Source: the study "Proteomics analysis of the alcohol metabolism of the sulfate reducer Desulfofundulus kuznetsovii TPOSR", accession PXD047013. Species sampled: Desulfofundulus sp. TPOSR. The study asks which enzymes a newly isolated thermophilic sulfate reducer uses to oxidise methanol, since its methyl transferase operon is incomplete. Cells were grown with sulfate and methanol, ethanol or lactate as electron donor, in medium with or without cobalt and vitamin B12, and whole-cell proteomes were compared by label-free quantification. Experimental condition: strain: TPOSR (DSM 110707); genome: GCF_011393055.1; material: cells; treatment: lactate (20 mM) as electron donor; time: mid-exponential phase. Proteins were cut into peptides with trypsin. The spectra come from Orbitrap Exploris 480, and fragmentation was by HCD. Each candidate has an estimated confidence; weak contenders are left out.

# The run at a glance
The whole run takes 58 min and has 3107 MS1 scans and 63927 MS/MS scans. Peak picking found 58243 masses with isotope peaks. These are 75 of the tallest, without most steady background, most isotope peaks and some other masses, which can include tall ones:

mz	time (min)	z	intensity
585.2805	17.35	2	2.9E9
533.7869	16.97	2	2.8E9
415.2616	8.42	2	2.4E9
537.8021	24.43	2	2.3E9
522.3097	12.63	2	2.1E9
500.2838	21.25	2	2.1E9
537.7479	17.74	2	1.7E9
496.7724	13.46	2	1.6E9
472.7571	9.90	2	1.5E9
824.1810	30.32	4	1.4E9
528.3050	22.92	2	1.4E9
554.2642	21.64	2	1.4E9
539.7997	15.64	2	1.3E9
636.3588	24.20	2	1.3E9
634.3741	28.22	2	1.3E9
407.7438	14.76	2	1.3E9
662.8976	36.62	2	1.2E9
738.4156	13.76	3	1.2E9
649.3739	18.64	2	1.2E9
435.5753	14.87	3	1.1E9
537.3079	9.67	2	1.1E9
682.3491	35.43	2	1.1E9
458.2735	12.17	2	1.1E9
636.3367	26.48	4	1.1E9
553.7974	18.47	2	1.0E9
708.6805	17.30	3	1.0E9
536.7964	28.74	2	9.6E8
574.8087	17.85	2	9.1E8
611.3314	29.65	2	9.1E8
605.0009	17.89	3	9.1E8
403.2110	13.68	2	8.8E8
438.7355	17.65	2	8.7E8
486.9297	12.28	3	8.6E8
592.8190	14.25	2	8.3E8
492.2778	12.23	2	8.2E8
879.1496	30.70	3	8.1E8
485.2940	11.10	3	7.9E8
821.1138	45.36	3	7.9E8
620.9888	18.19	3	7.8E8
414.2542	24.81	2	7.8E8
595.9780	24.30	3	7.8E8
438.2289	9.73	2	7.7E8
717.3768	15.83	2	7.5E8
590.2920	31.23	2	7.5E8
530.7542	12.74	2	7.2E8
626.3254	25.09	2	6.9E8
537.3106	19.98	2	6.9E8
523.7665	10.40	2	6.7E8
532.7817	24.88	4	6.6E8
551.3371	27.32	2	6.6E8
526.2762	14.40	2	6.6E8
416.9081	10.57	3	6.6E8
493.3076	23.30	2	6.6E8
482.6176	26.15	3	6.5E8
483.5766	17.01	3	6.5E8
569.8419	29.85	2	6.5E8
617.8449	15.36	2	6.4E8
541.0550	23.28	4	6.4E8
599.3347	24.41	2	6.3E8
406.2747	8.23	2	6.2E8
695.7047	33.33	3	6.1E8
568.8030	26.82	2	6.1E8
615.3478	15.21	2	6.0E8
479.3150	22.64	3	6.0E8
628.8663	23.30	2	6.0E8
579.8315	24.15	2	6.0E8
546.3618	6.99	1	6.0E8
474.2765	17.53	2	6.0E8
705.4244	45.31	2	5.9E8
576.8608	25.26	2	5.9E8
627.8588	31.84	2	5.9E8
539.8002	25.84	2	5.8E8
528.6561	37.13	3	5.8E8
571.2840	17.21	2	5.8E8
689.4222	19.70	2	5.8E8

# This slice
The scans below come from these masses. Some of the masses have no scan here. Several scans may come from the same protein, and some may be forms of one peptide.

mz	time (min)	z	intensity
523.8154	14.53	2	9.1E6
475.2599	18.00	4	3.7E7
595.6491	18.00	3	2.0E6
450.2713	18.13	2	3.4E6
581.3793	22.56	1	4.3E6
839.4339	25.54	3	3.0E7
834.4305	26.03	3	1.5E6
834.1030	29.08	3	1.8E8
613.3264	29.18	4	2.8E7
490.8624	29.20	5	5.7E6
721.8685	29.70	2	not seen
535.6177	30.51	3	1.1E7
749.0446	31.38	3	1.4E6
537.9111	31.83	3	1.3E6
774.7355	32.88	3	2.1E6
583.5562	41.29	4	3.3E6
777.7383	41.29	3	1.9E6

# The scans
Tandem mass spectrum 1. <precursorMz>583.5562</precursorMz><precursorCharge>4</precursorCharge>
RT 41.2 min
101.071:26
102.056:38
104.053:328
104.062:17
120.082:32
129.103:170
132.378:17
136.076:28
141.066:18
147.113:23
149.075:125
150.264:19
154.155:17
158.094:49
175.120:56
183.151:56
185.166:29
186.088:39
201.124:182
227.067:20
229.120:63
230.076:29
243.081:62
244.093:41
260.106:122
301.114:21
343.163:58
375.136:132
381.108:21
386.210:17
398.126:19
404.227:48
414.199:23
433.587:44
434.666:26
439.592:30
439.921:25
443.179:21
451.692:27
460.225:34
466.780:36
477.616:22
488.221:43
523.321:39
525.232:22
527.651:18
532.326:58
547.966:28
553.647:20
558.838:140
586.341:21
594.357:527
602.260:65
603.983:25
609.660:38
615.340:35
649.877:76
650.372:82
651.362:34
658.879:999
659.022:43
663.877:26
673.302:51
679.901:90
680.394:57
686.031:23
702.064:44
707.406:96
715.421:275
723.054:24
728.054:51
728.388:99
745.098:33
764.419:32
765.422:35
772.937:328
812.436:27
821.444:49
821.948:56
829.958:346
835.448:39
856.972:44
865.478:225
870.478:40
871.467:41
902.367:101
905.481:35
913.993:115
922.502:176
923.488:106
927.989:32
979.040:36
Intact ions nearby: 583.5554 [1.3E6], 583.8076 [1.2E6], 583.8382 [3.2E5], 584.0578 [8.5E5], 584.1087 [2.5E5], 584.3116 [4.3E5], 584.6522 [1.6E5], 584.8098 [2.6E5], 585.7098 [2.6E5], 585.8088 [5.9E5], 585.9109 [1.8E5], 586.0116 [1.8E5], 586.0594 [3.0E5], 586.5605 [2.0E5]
Rank 1: MQDLNANDIEAAIRMIKGTAR (confidence 99%)
Protein: Large ribosomal subunit protein uL11 (rplK, A0A1M6LZB5, Desulfofundulus thermosubterraneus)
Annotated peaks: 658.879 y12++, 594.357 y11++, 829.958 y15++, 104.053 immonium M, 772.937 y14++, 715.421 y13++, 865.478 y16++, 201.124 internal DL-CO, 922.502 y17++, 558.838 y10++, 375.136 b3, 260.106 b2, 913.993 y17-NH3++, 902.367 b8, 650.372 y12-NH3++, 649.877 y12-H2O++, 602.260 b5, 229.120 internal DL, 243.081 b2-NH3, 343.163 internal DLN, 532.326 y5, 175.120 y1, 821.948 y15-NH3++ isotope, 673.302 b6, 158.094 y1-NH3, 821.444 y15-NH3++, 404.227 y4, 856.972 y16-NH3++, 488.221 b4, 244.093 internal QD, 186.088 internal NA, 523.321 y9++, 102.056 immonium E, 466.780 y8++, 979.040 y18++, 615.340 y17+++, 460.225 a4, 764.419 y14-NH3++, 439.592 y12+++, 230.076 internal ND, 101.071 immonium Q, 414.199 internal DLNA, 301.114 internal AND, 553.647 y15+++, 386.210 y4-H2O

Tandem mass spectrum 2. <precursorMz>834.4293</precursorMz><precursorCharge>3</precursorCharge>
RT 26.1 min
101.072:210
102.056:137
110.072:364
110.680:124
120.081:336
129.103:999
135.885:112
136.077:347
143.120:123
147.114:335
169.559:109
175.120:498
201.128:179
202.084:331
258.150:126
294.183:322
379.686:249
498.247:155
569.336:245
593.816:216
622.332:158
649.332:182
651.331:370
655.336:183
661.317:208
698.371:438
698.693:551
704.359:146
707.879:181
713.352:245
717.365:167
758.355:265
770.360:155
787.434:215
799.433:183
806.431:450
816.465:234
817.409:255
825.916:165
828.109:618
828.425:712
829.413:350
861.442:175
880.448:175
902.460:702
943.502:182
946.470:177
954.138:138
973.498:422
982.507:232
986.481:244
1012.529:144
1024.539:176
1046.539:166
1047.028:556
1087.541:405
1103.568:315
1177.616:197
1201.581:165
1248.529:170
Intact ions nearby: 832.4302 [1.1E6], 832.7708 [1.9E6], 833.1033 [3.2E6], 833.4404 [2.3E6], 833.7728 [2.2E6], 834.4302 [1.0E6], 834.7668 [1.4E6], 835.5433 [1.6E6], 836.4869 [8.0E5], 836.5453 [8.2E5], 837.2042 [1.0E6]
Rank 1: VREIAETKMQDLNAN[Deamidated]DIEAAIR (confidence 98%)
Protein: Large ribosomal subunit protein uL11 (rplK, A0A1M6LZB5, Desulfofundulus thermosubterraneus)
Annotated peaks: 828.425 parent-H2O+++, 902.460 y8, 175.120 y1, 973.498 y9, 1087.541 y10, 651.331 b11++, 120.081 b2-NH3++, 713.352 y13-H2O++, 569.336 b5, 593.816 b10++, 787.434 y7, 101.072 immonium Q, 799.433 b7, 707.879 b12++, 102.056 immonium E

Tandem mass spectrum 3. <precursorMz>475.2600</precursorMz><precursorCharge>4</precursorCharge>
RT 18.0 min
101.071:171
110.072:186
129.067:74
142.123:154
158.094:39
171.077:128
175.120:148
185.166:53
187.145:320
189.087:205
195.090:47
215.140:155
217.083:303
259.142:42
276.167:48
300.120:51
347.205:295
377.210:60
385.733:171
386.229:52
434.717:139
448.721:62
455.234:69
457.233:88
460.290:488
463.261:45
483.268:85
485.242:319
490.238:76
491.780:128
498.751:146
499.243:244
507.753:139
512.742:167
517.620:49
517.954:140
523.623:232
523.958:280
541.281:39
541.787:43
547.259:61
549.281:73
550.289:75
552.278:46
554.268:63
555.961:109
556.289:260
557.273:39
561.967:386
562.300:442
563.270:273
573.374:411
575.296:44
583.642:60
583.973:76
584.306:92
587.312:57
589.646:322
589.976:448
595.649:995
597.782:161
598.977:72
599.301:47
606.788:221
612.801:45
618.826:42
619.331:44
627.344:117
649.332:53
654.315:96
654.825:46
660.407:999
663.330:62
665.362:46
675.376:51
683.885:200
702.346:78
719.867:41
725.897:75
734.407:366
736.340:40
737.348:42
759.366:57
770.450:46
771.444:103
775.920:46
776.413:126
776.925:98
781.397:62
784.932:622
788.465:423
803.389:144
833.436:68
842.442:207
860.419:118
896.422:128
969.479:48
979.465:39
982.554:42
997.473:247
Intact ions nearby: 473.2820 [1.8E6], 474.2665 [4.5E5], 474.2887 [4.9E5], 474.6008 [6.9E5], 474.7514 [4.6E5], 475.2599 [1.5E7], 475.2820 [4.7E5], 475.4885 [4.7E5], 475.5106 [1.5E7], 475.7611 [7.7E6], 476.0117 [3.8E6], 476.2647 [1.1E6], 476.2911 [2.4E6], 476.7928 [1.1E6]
Rank 1: ITDTTLRDGHQSLLATR (confidence 99%)
Protein: Oxaloacetate decarboxylase, alpha subunit (SAMN02745219_00413, A0A1M6BJ42, Desulfofundulus thermosubterraneus)
Annotated peaks: 660.407 y6, 595.649 y16+++, 784.932 y14++, 460.290 y4, 562.300 y15+++ isotope, 788.465 y7, 573.374 y5, 561.967 y15+++, 734.407 y13++, 187.145 a2, 217.083 internal TD, 347.205 y3, 523.958 y14+++ isotope, 523.623 y14+++, 842.442 y15++, 189.087 internal TD-CO, 683.885 y12++, 110.072 immonium H, 385.733 y7-H2O++, 101.071 immonium Q, 215.140 b2, 175.120 y1, 491.780 y9++, 776.413 b14++, 627.344 y11++, 771.444 y7-NH3, 483.268 y9-NH3++, 725.897 y13-NH3++, 833.436 y15-H2O++, 663.330 b12++, 675.376 y12-NH3++, 276.167 y2, 195.090 internal GH, 770.450 y7-H2O, 775.920 y14-H2O++, 463.261 y8++, 619.331 y11-NH3++ isotope, 982.554 y9, 618.826 y11-NH3++, 259.142 y2-NH3, 719.867 b13++, 158.094 y1-NH3

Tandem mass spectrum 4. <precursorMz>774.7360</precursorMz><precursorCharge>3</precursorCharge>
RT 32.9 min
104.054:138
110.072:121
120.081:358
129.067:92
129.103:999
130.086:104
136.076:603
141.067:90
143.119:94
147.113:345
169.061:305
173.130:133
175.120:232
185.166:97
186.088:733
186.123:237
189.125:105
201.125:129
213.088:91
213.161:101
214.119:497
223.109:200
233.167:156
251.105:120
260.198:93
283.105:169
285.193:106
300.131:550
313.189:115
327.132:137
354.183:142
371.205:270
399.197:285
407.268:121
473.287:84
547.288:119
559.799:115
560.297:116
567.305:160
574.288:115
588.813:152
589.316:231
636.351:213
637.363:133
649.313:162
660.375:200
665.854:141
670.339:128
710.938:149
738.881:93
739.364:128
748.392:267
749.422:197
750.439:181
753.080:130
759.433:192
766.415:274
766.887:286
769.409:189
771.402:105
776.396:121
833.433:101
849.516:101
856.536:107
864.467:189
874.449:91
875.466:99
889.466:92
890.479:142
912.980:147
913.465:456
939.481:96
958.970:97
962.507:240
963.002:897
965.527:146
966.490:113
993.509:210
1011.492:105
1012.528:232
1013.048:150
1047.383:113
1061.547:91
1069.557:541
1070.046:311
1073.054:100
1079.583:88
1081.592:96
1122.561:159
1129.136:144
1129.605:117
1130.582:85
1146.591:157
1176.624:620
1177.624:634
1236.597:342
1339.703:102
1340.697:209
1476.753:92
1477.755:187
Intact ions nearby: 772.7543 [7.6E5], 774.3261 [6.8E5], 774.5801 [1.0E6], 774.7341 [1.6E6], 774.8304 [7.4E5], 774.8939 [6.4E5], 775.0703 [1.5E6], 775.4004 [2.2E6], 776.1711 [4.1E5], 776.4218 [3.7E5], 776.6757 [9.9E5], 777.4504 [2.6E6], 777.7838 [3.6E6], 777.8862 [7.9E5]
Rank 1: GQNVVGYKHYPDDVLTEFIK (confidence 99%)
Protein: Oxaloacetate decarboxylase, alpha subunit (SAMN02745219_00413, A0A1M6BJ42, Desulfofundulus thermosubterraneus)
Annotated peaks: 129.103 y1-H2O, 186.088 b2, 1177.624 y10 isotope, 1176.624 y10, 136.076 immonium Y, 300.131 b3, 120.081 immonium F, 147.113 y1, 169.061 b2-NH3, 399.197 b4, 371.205 a4, 962.507 y16++, 750.439 y6, 283.105 b3-NH3, 1146.591 b10, 588.813 y10++, 912.980 y15++, 637.363 y5, 670.339 y11++, 407.268 y3, 110.072 immonium H, 313.189 internal NVV, 966.490 b9-NH3, 130.086 y1-NH3, 1339.703 y11, 849.516 y7, 875.466 y14-H2O++, 738.881 y12++, 260.198 y2, 1476.753 y12, 1061.547 y9-H2O, 1079.583 y9

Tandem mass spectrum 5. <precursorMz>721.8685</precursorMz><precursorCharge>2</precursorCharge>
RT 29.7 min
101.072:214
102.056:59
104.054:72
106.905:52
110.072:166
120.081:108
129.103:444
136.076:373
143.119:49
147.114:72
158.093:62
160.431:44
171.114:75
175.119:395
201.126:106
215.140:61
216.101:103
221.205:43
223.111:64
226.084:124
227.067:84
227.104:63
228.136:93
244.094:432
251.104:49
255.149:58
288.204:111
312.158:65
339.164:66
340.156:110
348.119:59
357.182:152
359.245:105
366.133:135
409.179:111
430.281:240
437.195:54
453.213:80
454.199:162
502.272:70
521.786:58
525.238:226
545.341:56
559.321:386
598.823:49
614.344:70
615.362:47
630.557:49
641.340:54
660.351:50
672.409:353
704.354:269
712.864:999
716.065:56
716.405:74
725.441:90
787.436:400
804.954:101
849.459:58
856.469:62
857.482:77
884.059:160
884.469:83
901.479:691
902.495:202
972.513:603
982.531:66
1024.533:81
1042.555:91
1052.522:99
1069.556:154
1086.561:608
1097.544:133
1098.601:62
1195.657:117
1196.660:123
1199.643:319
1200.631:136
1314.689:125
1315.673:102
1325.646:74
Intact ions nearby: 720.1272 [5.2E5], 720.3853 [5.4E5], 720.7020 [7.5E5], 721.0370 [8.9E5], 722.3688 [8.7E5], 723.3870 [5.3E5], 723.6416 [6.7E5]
Rank 1: QDLNANDIEAAIR (confidence 99%)
Protein: Large ribosomal subunit protein uL11 (rplK, A0A1M6LZB5, Desulfofundulus thermosubterraneus)
Annotated peaks: 712.864 parent-H2O++, 901.479 y8, 1086.561 y10, 972.513 y9, 244.094 b2, 787.436 y7, 175.119 y1, 559.321 y5, 672.409 y6, 1199.643 y11, 430.281 y4, 525.238 b5-NH3, 101.072 a1, 454.199 b4-NH3, 357.182 b3, 1314.689 y12, 226.084 b2-H2O, 288.204 y2, 340.156 b3-NH3, 359.245 y3, 216.101 a2, 228.136 internal LN, 227.067 b2-NH3, 884.469 y8-NH3, 453.213 b4-H2O, 339.164 b3-H2O, 158.093 y1-NH3, 102.056 immonium E

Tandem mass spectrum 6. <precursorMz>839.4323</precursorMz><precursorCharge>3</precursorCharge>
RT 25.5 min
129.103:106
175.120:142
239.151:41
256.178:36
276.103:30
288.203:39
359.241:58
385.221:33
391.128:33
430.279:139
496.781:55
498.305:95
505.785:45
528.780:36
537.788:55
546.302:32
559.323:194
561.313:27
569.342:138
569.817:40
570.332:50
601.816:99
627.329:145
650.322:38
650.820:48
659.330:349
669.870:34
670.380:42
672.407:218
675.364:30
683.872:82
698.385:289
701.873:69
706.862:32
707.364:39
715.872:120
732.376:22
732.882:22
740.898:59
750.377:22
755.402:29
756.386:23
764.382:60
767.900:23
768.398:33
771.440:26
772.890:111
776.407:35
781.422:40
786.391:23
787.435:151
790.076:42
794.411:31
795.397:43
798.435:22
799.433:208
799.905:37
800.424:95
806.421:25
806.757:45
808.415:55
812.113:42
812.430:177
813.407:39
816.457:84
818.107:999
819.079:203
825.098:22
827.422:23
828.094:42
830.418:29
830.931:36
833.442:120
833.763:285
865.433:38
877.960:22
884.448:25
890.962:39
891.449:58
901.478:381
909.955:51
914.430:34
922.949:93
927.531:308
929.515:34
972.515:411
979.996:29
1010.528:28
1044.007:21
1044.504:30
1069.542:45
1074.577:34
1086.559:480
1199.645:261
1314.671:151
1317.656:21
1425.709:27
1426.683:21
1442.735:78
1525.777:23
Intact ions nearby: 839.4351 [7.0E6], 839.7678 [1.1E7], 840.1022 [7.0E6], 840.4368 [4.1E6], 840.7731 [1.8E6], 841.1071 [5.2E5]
Against scan 2, this peptide measures about 15.01 Da heavier. Shared peaks include that scan's b5, b7, y1 and y7.
Rank 1: VREIAETKM[Oxidation]QDLNANDIEAAIR (confidence 99%)
Protein: Large ribosomal subunit protein uL11 (rplK, A0A1M6LZB5, Desulfofundulus thermosubterraneus)
Annotated peaks: 1086.559 y10, 972.515 y9, 901.478 y8, 659.330 b11++, 927.531 b8, 698.385 b6, 833.763 parent-NH3+++, 1199.645 y11, 672.407 y6, 799.433 b7, 559.323 y5, 1314.671 y12, 787.435 y7, 175.120 y1, 430.279 y4, 569.342 b5, 715.872 b12++, 772.890 b13++, 601.816 b10++, 498.305 b4, 922.949 b16++, 1442.735 y13, 764.382 b13-NH3++, 359.241 y3, 537.788 b9++, 808.415 b14++, 909.955 y16++, 650.820 b11-NH3++, 239.151 b2-NH3, 781.422 b7-H2O, 288.203 y2, 707.364 b12-NH3++, 650.322 b11-H2O++, 865.433 b15++, 799.905 b14-NH3++, 528.780 b9-H2O++, 256.178 b2, 914.430 b16-NH3++, 391.128 internal M[Oxidation]QD, 385.221 b3, 706.862 b12-H2O++, 1044.504 b18++ isotope, 276.103 internal M[Oxidation]Q, 1425.709 y13-NH3, 771.440 a7, 884.448 y8-NH3, 1525.777 y14-CH4SO, 877.960 y16-CH4SO++, 1317.656 b11, 1044.007 b18++

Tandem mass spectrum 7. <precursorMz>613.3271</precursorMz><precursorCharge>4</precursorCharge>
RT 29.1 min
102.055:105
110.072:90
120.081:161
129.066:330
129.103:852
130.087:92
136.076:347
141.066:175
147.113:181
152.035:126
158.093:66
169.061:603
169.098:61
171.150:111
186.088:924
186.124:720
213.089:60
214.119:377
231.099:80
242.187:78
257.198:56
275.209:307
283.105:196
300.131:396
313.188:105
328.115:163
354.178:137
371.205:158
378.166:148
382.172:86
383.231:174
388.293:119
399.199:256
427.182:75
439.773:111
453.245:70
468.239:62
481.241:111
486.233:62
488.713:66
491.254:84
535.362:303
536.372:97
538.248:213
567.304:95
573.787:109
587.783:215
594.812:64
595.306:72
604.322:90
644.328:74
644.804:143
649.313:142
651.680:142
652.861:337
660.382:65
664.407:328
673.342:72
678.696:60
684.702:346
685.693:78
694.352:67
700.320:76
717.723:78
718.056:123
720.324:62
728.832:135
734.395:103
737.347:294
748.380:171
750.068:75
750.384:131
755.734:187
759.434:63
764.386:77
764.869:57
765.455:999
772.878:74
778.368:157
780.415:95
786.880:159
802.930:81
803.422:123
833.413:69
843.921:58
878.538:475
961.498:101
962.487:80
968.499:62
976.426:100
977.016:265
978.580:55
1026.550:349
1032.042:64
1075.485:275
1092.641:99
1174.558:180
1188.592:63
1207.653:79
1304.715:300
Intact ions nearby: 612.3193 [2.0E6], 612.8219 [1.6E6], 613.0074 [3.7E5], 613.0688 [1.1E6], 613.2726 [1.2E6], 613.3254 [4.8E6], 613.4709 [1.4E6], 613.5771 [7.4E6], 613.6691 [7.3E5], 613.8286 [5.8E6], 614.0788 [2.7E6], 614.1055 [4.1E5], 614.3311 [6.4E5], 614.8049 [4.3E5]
Compared with scan 4, this peptide measures about 128.09 Da heavier. Shared peaks include scan 4's b2, b3, b4 and y1. Shifted by that mass: that scan's y2 to 388.293 (y3 here), y3 to 535.362 (y4 here), y5 to 765.455 (y6 here), y6 to 878.538 (y7 here), y9 to 1207.653 (y10 here).
Rank 1: GQNVVGYKHYPDDVLTEFIKK (confidence 99%)
Protein: Oxaloacetate decarboxylase, alpha subunit (SAMN02745219_00413, A0A1M6BJ42, Desulfofundulus thermosubterraneus)
Annotated peaks: 765.455 y6, 186.088 b2, 129.103 y1-H2O, 186.124 internal NV-CO, 169.061 b2-NH3, 878.538 y7, 300.131 b3, 214.119 internal NV, 1026.550 y17++, 136.076 immonium Y, 684.702 y17+++, 652.861 y11++, 664.407 y5, 275.209 y2, 535.362 y4, 1304.715 y11, 737.347 b13++, 977.016 y16++, 399.199 b4, 283.105 b3-NH3, 755.734 y19+++, 147.113 y1, 383.231 y6++, 328.115 internal PDD, 120.081 immonium F, 786.880 b14++, 371.205 a4, 778.368 b14-NH3++, 378.166 internal TEF, 651.680 y16+++, 728.832 b13-NH3++, 718.056 y18+++ isotope, 388.293 y3, 481.241 b5-NH3, 439.773 y7++, 573.787 b10++, 313.188 internal NVV, 102.055 immonium E, 734.395 y12++, 1092.641 y9, 130.087 y1-NH3, 110.072 immonium H, 382.172 b4-NH3, 491.254 internal LTEF, 802.930 y13++, 231.099 internal TE, 1207.653 y10, 717.723 y18+++, 242.187 internal IK, 427.182 internal PDDV, 158.093 a2, 968.499 y16-NH3++, 213.089 internal PD, 257.198 y2-H2O

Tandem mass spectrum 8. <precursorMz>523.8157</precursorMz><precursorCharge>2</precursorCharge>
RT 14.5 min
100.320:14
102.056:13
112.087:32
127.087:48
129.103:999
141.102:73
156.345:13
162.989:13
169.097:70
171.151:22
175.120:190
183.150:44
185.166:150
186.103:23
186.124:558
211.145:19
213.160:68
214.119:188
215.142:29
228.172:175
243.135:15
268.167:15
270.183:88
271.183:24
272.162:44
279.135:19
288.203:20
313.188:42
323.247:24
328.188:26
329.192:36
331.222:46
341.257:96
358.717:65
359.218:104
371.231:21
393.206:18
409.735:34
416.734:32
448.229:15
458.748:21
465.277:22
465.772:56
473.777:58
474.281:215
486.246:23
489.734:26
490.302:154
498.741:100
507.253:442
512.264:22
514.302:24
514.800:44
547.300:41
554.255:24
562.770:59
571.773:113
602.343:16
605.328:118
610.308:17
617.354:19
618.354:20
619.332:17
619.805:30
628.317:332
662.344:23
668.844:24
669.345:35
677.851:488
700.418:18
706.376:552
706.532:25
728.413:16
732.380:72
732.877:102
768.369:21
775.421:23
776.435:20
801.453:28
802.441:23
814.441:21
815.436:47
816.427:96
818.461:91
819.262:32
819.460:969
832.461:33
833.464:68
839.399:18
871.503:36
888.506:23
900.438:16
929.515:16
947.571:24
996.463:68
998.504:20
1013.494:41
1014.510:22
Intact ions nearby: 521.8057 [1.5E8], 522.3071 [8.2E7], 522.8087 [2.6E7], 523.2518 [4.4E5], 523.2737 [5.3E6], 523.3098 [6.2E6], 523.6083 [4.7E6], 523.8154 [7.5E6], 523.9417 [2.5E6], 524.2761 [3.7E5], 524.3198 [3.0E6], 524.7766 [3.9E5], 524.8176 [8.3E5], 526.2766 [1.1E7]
Rank 1: VKITDTTLR (confidence 99%)
Protein: Oxaloacetate decarboxylase, alpha subunit (SAMN02745219_00413, A0A1M6BJ42, Desulfofundulus thermosubterraneus)
Annotated peaks: 819.460 y7, 706.376 y6, 474.281 y8++, 175.120 y1, 228.172 b2, 490.302 y4, 605.328 y5, 341.257 b3, 465.772 y8-NH3++, 112.087 immonium R-NH3, 801.453 y7-H2O, 323.247 b3-H2O, 802.441 y7-NH3, 465.277 y8-H2O++, 288.203 y2, 211.145 b2-NH3

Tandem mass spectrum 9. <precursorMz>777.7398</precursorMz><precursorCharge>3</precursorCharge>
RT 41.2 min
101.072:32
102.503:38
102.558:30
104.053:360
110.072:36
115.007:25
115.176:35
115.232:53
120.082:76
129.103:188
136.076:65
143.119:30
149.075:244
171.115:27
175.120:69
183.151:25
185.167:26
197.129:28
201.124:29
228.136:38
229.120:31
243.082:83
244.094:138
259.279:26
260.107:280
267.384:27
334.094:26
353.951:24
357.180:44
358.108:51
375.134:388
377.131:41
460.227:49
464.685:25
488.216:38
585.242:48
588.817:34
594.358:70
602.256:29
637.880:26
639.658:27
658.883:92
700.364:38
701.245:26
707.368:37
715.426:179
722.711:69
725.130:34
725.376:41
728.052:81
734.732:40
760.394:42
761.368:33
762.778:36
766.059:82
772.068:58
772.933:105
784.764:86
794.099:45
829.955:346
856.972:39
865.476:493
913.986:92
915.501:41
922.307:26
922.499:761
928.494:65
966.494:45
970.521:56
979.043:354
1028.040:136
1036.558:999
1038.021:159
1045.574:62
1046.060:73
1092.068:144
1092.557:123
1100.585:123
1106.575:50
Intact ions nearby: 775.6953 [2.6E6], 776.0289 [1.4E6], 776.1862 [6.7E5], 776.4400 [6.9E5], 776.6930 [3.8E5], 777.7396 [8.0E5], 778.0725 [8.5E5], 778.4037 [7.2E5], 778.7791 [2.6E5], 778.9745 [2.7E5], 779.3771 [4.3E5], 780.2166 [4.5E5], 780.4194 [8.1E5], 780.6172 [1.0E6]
The same neutral mass as scan 1, at another charge and at about the same time. Recurring here: scan 1's y11++, y12++, y13++, y14++, y15++, y16++, y17++ and y18++.
Rank 1: MQDLNANDIEAAIRMIKGTAR (confidence 99%)
Protein: Large ribosomal subunit protein uL11 (rplK, A0A1M6LZB5, Desulfofundulus thermosubterraneus)
Annotated peaks: 1036.558 y19++, 922.499 y17++, 865.476 y16++, 375.134 b3, 104.053 immonium M, 979.043 y18++, 829.955 y15++, 260.107 b2, 715.426 y13++, 1092.068 y20-NH3++, 244.094 internal QD, 1028.040 y19-NH3++, 1100.585 y20++, 772.933 y14++, 658.883 y12++, 913.986 y17-NH3++, 243.082 b2-NH3, 594.358 y11++, 175.120 y1, 772.068 parent-NH3+++, 970.521 y18-NH3++, 358.108 b3-NH3, 460.227 a4, 585.242 b5-NH3, 357.180 internal QDL, 856.972 y16-NH3++, 228.136 internal LN, 488.216 b4, 101.072 immonium Q, 229.120 internal DL, 602.256 b5, 201.124 internal DL-CO

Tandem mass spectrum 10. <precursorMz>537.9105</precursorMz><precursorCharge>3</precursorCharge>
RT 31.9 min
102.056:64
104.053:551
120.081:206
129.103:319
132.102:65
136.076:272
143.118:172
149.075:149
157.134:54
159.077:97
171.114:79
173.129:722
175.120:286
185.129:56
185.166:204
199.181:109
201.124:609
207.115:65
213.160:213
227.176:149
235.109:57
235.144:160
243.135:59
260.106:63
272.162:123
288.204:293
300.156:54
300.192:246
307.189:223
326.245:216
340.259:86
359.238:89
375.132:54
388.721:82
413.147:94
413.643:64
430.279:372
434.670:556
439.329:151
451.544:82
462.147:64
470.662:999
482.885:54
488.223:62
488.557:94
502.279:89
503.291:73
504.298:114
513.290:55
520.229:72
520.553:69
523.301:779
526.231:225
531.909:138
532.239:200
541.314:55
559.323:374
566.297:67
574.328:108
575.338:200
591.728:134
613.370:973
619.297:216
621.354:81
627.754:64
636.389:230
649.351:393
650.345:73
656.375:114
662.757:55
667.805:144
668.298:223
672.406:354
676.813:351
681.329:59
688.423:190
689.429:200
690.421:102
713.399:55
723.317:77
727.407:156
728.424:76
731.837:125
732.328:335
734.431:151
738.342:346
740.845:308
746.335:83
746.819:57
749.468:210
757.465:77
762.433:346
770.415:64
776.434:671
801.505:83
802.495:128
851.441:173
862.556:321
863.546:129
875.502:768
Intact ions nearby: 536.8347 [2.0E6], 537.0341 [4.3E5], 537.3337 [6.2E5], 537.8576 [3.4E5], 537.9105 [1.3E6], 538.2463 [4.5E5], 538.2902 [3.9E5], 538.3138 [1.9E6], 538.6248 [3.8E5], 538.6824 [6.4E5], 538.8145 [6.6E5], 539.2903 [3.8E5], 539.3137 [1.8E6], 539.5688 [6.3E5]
Against scan 5, the neutral mass is about 168.99 Da heavier. Shared peaks include scan 5's y1, y2, y3, y4, y5 and y6.
Rank 1: MQDLNANDIEAAIR plus a calcium ion in place of two protons (+37.947 Da), site not determined (confidence 90%)
Protein: Large ribosomal subunit protein uL11 (rplK, A0A1M6LZB5, Desulfofundulus thermosubterraneus)
Annotated peaks: 104.053 immonium M, 559.323 y5, 430.279 y4, 672.406 y6, 676.813 y12++, 732.328 y13-NH3++, 740.845 y13++, 288.204 y2, 175.120 y1, 668.298 y12-NH3++, 619.297 y11++, 532.239 parent-NH3+++, 667.805 y12-H2O++, 531.909 parent-H2O+++, 731.837 y13-H2O++, 359.238 y3, 451.544 y12+++, 102.056 immonium E, 260.106 b2, 488.223 b4, 541.314 y5-H2O, 375.132 b3

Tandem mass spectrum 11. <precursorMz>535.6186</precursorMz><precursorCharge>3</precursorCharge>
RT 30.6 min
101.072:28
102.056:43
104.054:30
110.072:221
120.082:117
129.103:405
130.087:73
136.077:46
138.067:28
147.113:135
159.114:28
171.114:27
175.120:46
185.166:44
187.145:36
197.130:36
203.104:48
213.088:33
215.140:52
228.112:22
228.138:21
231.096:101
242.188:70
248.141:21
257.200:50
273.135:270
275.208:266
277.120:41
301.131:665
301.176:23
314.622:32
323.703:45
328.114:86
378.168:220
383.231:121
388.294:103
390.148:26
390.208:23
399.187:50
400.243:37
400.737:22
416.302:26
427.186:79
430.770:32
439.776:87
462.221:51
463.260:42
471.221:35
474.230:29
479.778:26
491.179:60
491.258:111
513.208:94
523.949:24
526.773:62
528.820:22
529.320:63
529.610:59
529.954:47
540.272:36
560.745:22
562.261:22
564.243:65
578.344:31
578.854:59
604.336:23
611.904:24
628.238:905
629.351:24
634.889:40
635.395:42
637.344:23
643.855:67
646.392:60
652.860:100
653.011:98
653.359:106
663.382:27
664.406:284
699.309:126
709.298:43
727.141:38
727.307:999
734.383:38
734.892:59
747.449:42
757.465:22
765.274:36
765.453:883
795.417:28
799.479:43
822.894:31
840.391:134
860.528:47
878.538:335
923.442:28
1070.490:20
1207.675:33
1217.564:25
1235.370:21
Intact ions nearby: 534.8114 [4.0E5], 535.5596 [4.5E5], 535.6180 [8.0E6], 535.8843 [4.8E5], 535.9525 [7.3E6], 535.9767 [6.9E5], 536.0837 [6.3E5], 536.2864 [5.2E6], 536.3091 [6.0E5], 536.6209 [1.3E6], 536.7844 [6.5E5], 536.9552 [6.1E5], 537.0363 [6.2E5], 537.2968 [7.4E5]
Compared with scan 7, the neutral mass is about 845.45 Da lighter. Recurring here: scan 7's y2, y3, y5, y6, y6++, y7, y7++ and y11++. Shifted by that mass, divided by the ion's charge: scan 7's b13++ to 314.622 (b5++ here).
Rank 1: HYPDDVLTEFIKK (confidence 99%)
Protein: Oxaloacetate decarboxylase, alpha subunit (SAMN02745219_00413, A0A1M6BJ42, Desulfofundulus thermosubterraneus)
Annotated peaks: 727.307 b6, 628.238 b5, 765.453 y6, 301.131 b2, 129.103 y1-H2O, 878.538 y7, 664.406 y5, 273.135 a2, 275.208 y2, 110.072 immonium H, 378.168 internal TEF, 147.113 y1, 840.391 b7, 699.309 a6, 383.231 y6++, 120.082 immonium F, 653.359 y11++ isotope, 388.294 y3, 231.096 internal TE, 652.860 y11++, 513.208 b4, 439.776 y7++, 328.114 internal PDD, 427.186 internal PDDV, 130.087 y1-NH3, 242.188 internal IK, 643.855 y11-H2O++, 646.392 y5-H2O, 491.179 internal YPDD, 529.610 parent-H2O+++, 215.140 internal LT, 462.221 b8-H2O++, 257.200 y2-H2O, 203.104 internal TE-CO, 860.528 y7-H2O, 136.077 immonium Y, 323.703 y5-H2O++, 709.298 b6-H2O, 102.056 immonium E, 747.449 y6-H2O, 277.120 internal EF, 197.130 internal LT-H2O, 187.145 internal LT-CO, 540.272 internal PDDVL, 471.221 b8++, 213.088 internal PD, 430.770 y7-H2O++, 314.622 b5++, 1217.564 b10, 604.336 y10++, 1070.490 b9

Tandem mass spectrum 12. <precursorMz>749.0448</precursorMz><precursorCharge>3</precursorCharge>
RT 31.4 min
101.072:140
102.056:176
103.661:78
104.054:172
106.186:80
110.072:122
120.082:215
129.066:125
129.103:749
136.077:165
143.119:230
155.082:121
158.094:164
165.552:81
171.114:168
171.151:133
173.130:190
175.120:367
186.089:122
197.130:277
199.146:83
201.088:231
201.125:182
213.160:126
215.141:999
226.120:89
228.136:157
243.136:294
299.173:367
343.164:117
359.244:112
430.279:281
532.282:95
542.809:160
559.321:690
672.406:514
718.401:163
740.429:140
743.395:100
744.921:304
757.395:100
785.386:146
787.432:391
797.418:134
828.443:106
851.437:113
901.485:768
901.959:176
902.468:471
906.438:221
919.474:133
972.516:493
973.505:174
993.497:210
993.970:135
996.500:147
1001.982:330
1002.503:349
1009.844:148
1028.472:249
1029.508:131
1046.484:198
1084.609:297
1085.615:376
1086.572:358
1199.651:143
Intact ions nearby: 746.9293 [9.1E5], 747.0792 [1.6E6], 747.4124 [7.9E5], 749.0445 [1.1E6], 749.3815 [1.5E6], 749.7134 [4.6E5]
Compared with scan 5, the neutral mass is about 802.39 Da heavier. Recurring here: that scan's y4, y5, y6, y7, y8, y9, y10 and y11. Moved by the same mass: scan 5's b2 to 1046.484 (b9 here).
Rank 1: EIAETKMQDLNANDIEAAIR (confidence 99%)
Protein: Large ribosomal subunit protein uL11 (rplK, A0A1M6LZB5, Desulfofundulus thermosubterraneus)
Annotated peaks: 215.141 a2, 901.485 y8, 559.321 y5, 672.406 y6, 972.516 y9, 787.432 y7, 175.120 y1, 299.173 internal LNA, 1086.572 y10, 1001.982 y18++, 243.136 b2, 430.279 y4, 1028.472 b9-H2O, 201.088 internal AE, 993.497 y18-NH3++, 1046.484 b9, 901.959 y16++, 102.056 a1, 104.054 immonium M, 158.094 y1-NH3, 228.136 internal LN, 785.386 b7-H2O, 1199.651 y11, 101.072 immonium Q, 186.089 internal NA, 343.164 internal DLN, 851.437 y15++, 359.244 y3

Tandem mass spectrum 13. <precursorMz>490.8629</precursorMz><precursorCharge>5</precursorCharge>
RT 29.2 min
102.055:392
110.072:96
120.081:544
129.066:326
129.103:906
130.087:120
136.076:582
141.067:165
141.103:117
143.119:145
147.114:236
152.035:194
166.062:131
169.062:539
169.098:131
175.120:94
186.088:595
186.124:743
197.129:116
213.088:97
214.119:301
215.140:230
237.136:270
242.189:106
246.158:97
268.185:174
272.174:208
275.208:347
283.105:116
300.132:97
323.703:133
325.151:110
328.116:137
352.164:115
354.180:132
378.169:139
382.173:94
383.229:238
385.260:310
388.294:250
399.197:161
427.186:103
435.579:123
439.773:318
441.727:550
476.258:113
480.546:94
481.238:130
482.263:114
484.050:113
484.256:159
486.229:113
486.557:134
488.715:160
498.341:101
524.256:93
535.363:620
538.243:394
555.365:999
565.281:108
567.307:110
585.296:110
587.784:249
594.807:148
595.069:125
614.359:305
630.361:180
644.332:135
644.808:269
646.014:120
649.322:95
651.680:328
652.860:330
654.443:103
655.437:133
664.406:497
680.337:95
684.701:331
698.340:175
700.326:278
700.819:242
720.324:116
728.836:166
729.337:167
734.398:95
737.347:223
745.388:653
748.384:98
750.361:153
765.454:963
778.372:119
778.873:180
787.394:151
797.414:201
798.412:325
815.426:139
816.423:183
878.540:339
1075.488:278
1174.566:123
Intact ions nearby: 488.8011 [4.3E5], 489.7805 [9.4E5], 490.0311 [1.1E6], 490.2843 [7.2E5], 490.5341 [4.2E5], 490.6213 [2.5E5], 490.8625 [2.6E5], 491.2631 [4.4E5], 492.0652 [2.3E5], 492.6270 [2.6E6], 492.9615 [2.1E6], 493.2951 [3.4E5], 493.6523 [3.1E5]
Same neutral mass as scan 7, at another charge and at about the same time. Recurring here: scan 7's y6, y6++, y7, y7++, y11++, y12++, y16+++ and y17+++.
Rank 1: GQNVVGYKHYPDDVLTEFIKK (confidence 99%)
Protein: Oxaloacetate decarboxylase, alpha subunit (SAMN02745219_00413, A0A1M6BJ42, Desulfofundulus thermosubterraneus)
Annotated peaks: 765.454 y6, 129.103 y1-H2O, 535.363 y4, 186.088 b2, 136.076 immonium Y, 120.081 immonium F, 169.062 b2-NH3, 664.406 y5, 102.055 immonium E, 275.208 y2, 878.540 y7, 684.701 y17+++, 652.860 y11++, 651.680 y16+++, 439.773 y7++, 388.294 y3, 383.229 y6++, 147.114 y1, 737.347 b13++, 778.873 b14-NH3++ isotope, 268.185 y4++, 729.337 b13-NH3++ isotope, 728.836 b13-NH3++, 399.197 b4, 378.169 internal TEF, 328.116 internal PDD, 323.703 y5-H2O++, 481.238 b5-NH3, 435.579 y11+++, 130.087 y1-NH3, 778.372 b14-NH3++, 283.105 b3-NH3, 565.281 b10-NH3++, 427.186 internal PDDV, 300.132 b3, 110.072 immonium H, 734.398 y12++, 382.173 b4-NH3

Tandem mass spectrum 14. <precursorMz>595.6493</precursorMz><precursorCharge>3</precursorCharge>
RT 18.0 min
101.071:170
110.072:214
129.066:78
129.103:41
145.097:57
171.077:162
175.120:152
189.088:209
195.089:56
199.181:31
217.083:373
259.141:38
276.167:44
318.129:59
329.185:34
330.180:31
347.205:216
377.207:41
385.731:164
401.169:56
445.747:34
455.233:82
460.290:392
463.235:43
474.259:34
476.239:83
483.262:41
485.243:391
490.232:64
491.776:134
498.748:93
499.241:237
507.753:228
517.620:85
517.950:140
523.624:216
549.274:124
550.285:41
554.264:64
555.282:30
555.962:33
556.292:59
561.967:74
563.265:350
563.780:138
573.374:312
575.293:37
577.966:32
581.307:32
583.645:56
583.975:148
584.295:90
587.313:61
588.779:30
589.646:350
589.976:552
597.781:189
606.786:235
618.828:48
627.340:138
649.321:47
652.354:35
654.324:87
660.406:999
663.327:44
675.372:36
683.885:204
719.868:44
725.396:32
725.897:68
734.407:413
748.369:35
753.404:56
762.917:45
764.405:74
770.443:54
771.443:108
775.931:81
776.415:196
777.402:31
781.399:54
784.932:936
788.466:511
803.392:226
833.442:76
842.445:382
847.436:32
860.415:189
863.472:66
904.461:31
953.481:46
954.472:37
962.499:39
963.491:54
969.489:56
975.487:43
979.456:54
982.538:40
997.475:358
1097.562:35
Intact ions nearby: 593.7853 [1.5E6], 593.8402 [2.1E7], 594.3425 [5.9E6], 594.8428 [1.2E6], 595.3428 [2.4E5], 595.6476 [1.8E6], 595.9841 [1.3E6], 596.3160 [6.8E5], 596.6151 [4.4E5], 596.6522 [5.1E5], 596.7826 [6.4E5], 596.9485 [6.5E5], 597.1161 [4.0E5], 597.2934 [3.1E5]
Relative to scan 3, this peptide measures about 113.08 Da lighter. The two peak together, so the shorter may have broken off the longer in the ion source. The peaks in common include scan 3's y9++, y11++, y12++, y13++, y14++, y14+++, y15++ and y15+++. Shifted by that mass, divided by the ion's charge: scan 3's b12++ to 606.786 (b11++ here), b13++ to 663.327 (b12++ here), b14++ to 719.868 (b13++ here).
Rank 1: TDTTLRDGHQSLLATR (confidence 99%)
Protein: Oxaloacetate decarboxylase, alpha subunit (SAMN02745219_00413, A0A1M6BJ42, Desulfofundulus thermosubterraneus)
Annotated peaks: 660.406 y6, 784.932 y14++, 589.976 parent-NH3+++, 788.466 y7, 734.407 y13++, 460.290 y4, 842.445 y15++, 217.083 b2, 997.475 b9, 589.646 parent-H2O+++, 563.265 b10++, 573.374 y5, 499.241 b9++, 606.786 b11++, 803.392 b7, 347.205 y3, 523.624 y14+++, 110.072 immonium H, 189.088 a2, 683.885 y12++, 776.415 y14-NH3++, 860.415 b8, 597.781 b11-H2O++, 101.071 immonium Q, 385.731 y7-H2O++, 175.120 y1, 627.340 y11++, 491.776 y9++, 771.443 y7-NH3, 654.324 b12-H2O++, 775.931 y14-H2O++, 833.442 y15-H2O++, 561.967 y15+++, 725.897 y13-NH3++, 554.264 b10-H2O++, 490.232 b9-H2O++, 318.129 b3, 401.169 b4-H2O, 195.089 internal GH, 979.456 b9-H2O, 618.828 y11-NH3++, 276.167 y2, 663.327 b12++, 719.868 b13++, 483.262 y9-NH3++, 982.538 y9, 259.141 y2-NH3, 675.372 y12-NH3++, 329.185 internal QSL, 725.396 y13-H2O++, 330.180 y3-NH3

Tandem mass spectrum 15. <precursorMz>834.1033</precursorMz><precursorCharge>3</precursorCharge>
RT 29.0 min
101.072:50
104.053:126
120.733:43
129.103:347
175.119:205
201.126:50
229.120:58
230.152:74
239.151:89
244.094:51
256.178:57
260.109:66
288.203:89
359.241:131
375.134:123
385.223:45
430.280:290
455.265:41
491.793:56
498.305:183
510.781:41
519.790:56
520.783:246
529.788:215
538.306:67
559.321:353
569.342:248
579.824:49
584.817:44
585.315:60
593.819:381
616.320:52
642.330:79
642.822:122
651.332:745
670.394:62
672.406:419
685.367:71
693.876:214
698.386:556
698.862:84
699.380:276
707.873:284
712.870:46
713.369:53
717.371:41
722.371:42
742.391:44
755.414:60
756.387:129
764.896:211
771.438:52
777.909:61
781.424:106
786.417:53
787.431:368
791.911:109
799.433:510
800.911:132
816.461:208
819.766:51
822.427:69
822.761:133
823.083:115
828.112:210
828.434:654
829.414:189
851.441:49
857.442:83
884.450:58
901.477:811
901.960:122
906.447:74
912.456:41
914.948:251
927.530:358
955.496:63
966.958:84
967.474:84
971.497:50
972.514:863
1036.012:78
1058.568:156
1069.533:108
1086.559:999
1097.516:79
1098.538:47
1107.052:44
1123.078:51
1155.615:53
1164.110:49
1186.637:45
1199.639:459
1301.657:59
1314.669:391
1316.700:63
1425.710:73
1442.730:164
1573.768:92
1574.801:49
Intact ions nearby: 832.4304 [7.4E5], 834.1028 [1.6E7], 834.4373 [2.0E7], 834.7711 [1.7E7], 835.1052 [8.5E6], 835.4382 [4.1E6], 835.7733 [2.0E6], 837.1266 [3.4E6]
Relative to scan 2, this peptide measures about 0.98 Da lighter. The peaks in common include that scan's b5, b7, b10++, b11++, b12++, y1 and y7. Moved by the same mass: scan 2's y8 to 901.477, y9 to 972.514, y10 to 1086.559.
Rank 1: VREIAETKMQDLNANDIEAAIR (confidence 99%)
Protein: Large ribosomal subunit protein uL11 (rplK, A0A1M6LZB5, Desulfofundulus thermosubterraneus)
Annotated peaks: 1086.559 y10, 972.514 y9, 901.477 y8, 651.332 b11++, 828.434 parent-NH3+++, 698.386 b6, 799.433 b7, 1199.639 y11, 672.406 y6, 1314.669 y12, 593.819 b10++, 787.431 y7, 927.530 b8, 559.321 y5, 430.280 y4, 707.873 b12++, 914.948 b16++, 569.342 b5, 520.783 b9-H2O++, 529.788 b9++, 764.896 b13++, 175.119 y1, 498.305 b4, 1442.730 y13, 1058.568 b9, 359.241 y3, 756.387 b13-NH3++, 104.053 immonium M, 375.134 internal MQD, 642.822 b11-NH3++, 901.960 y16++, 1069.533 y10-NH3, 781.424 b7-H2O, 1573.768 y14, 239.151 b2-NH3, 288.203 y2, 698.862 b12-H2O++, 857.442 b15++, 642.330 b11-H2O++, 1036.012 b18++, 230.152 internal TK, 1425.710 y13-NH3, 260.109 internal MQ, 955.496 y9-NH3, 670.394 a6, 585.315 b10-H2O++ isotope, 1301.657 b11, 884.450 y8-NH3, 229.120 internal DL, 256.178 b2, 713.369 y13-H2O++ isotope, 771.438 a7, 244.094 internal QD, 201.126 internal DL-CO, 101.072 immonium Q, 971.497 b17++, 851.441 y15++, 1098.538 b20-NH3++, 712.870 y13-H2O++, 385.223 b3, 1186.637 b10, 1107.052 b20++, 584.817 b10-H2O++, 455.265 b8-H2O++

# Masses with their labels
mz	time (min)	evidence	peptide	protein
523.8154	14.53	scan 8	VKITDTTLR	Oxaloacetate decarboxylase, alpha subunit (A0A1M6BJ42)
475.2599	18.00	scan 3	ITDTTLRDGHQSLLATR	Oxaloacetate decarboxylase, alpha subunit (A0A1M6BJ42)
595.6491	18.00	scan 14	TDTTLRDGHQSLLATR	Oxaloacetate decarboxylase, alpha subunit (A0A1M6BJ42)
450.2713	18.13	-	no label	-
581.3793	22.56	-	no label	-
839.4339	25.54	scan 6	VREIAETKM[Oxidation]QDLNANDIEAAIR	rplK
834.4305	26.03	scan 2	VREIAETKMQDLNAN[Deamidated]DIEAAIR	rplK
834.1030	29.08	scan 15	VREIAETKMQDLNANDIEAAIR	rplK
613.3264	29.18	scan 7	GQNVVGYKHYPDDVLTEFIKK	Oxaloacetate decarboxylase, alpha subunit (A0A1M6BJ42)
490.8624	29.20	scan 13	GQNVVGYKHYPDDVLTEFIKK	Oxaloacetate decarboxylase, alpha subunit (A0A1M6BJ42)
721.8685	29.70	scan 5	QDLNANDIEAAIR	rplK
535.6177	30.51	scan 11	HYPDDVLTEFIKK	Oxaloacetate decarboxylase, alpha subunit (A0A1M6BJ42)
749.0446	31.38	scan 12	EIAETKMQDLNANDIEAAIR	rplK
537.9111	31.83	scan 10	MQDLNANDIEAAIR + a calcium ion in place of two protons (+37.947 Da) (site open)	rplK
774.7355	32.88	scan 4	GQNVVGYKHYPDDVLTEFIK	Oxaloacetate decarboxylase, alpha subunit (A0A1M6BJ42)
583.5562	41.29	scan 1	MQDLNANDIEAAIRMIKGTAR	rplK
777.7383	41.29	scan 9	MQDLNANDIEAAIRMIKGTAR	rplK

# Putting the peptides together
- Scans 1, 2, 5, 6, 9, 10, 12 and 15: 5 peptides of Large ribosomal subunit protein uL11 (rplK, A0A1M6LZB5, Desulfofundulus thermosubterraneus). These scans cover residues 105-133 of its 142 residues.
- Scans 3, 4, 7, 8, 11, 13 and 14: 6 peptides of Oxaloacetate decarboxylase, alpha subunit (SAMN02745219_00413, A0A1M6BJ42, Desulfofundulus thermosubterraneus). These scans cover residues 7-25 and 86-106 of its 463 residues.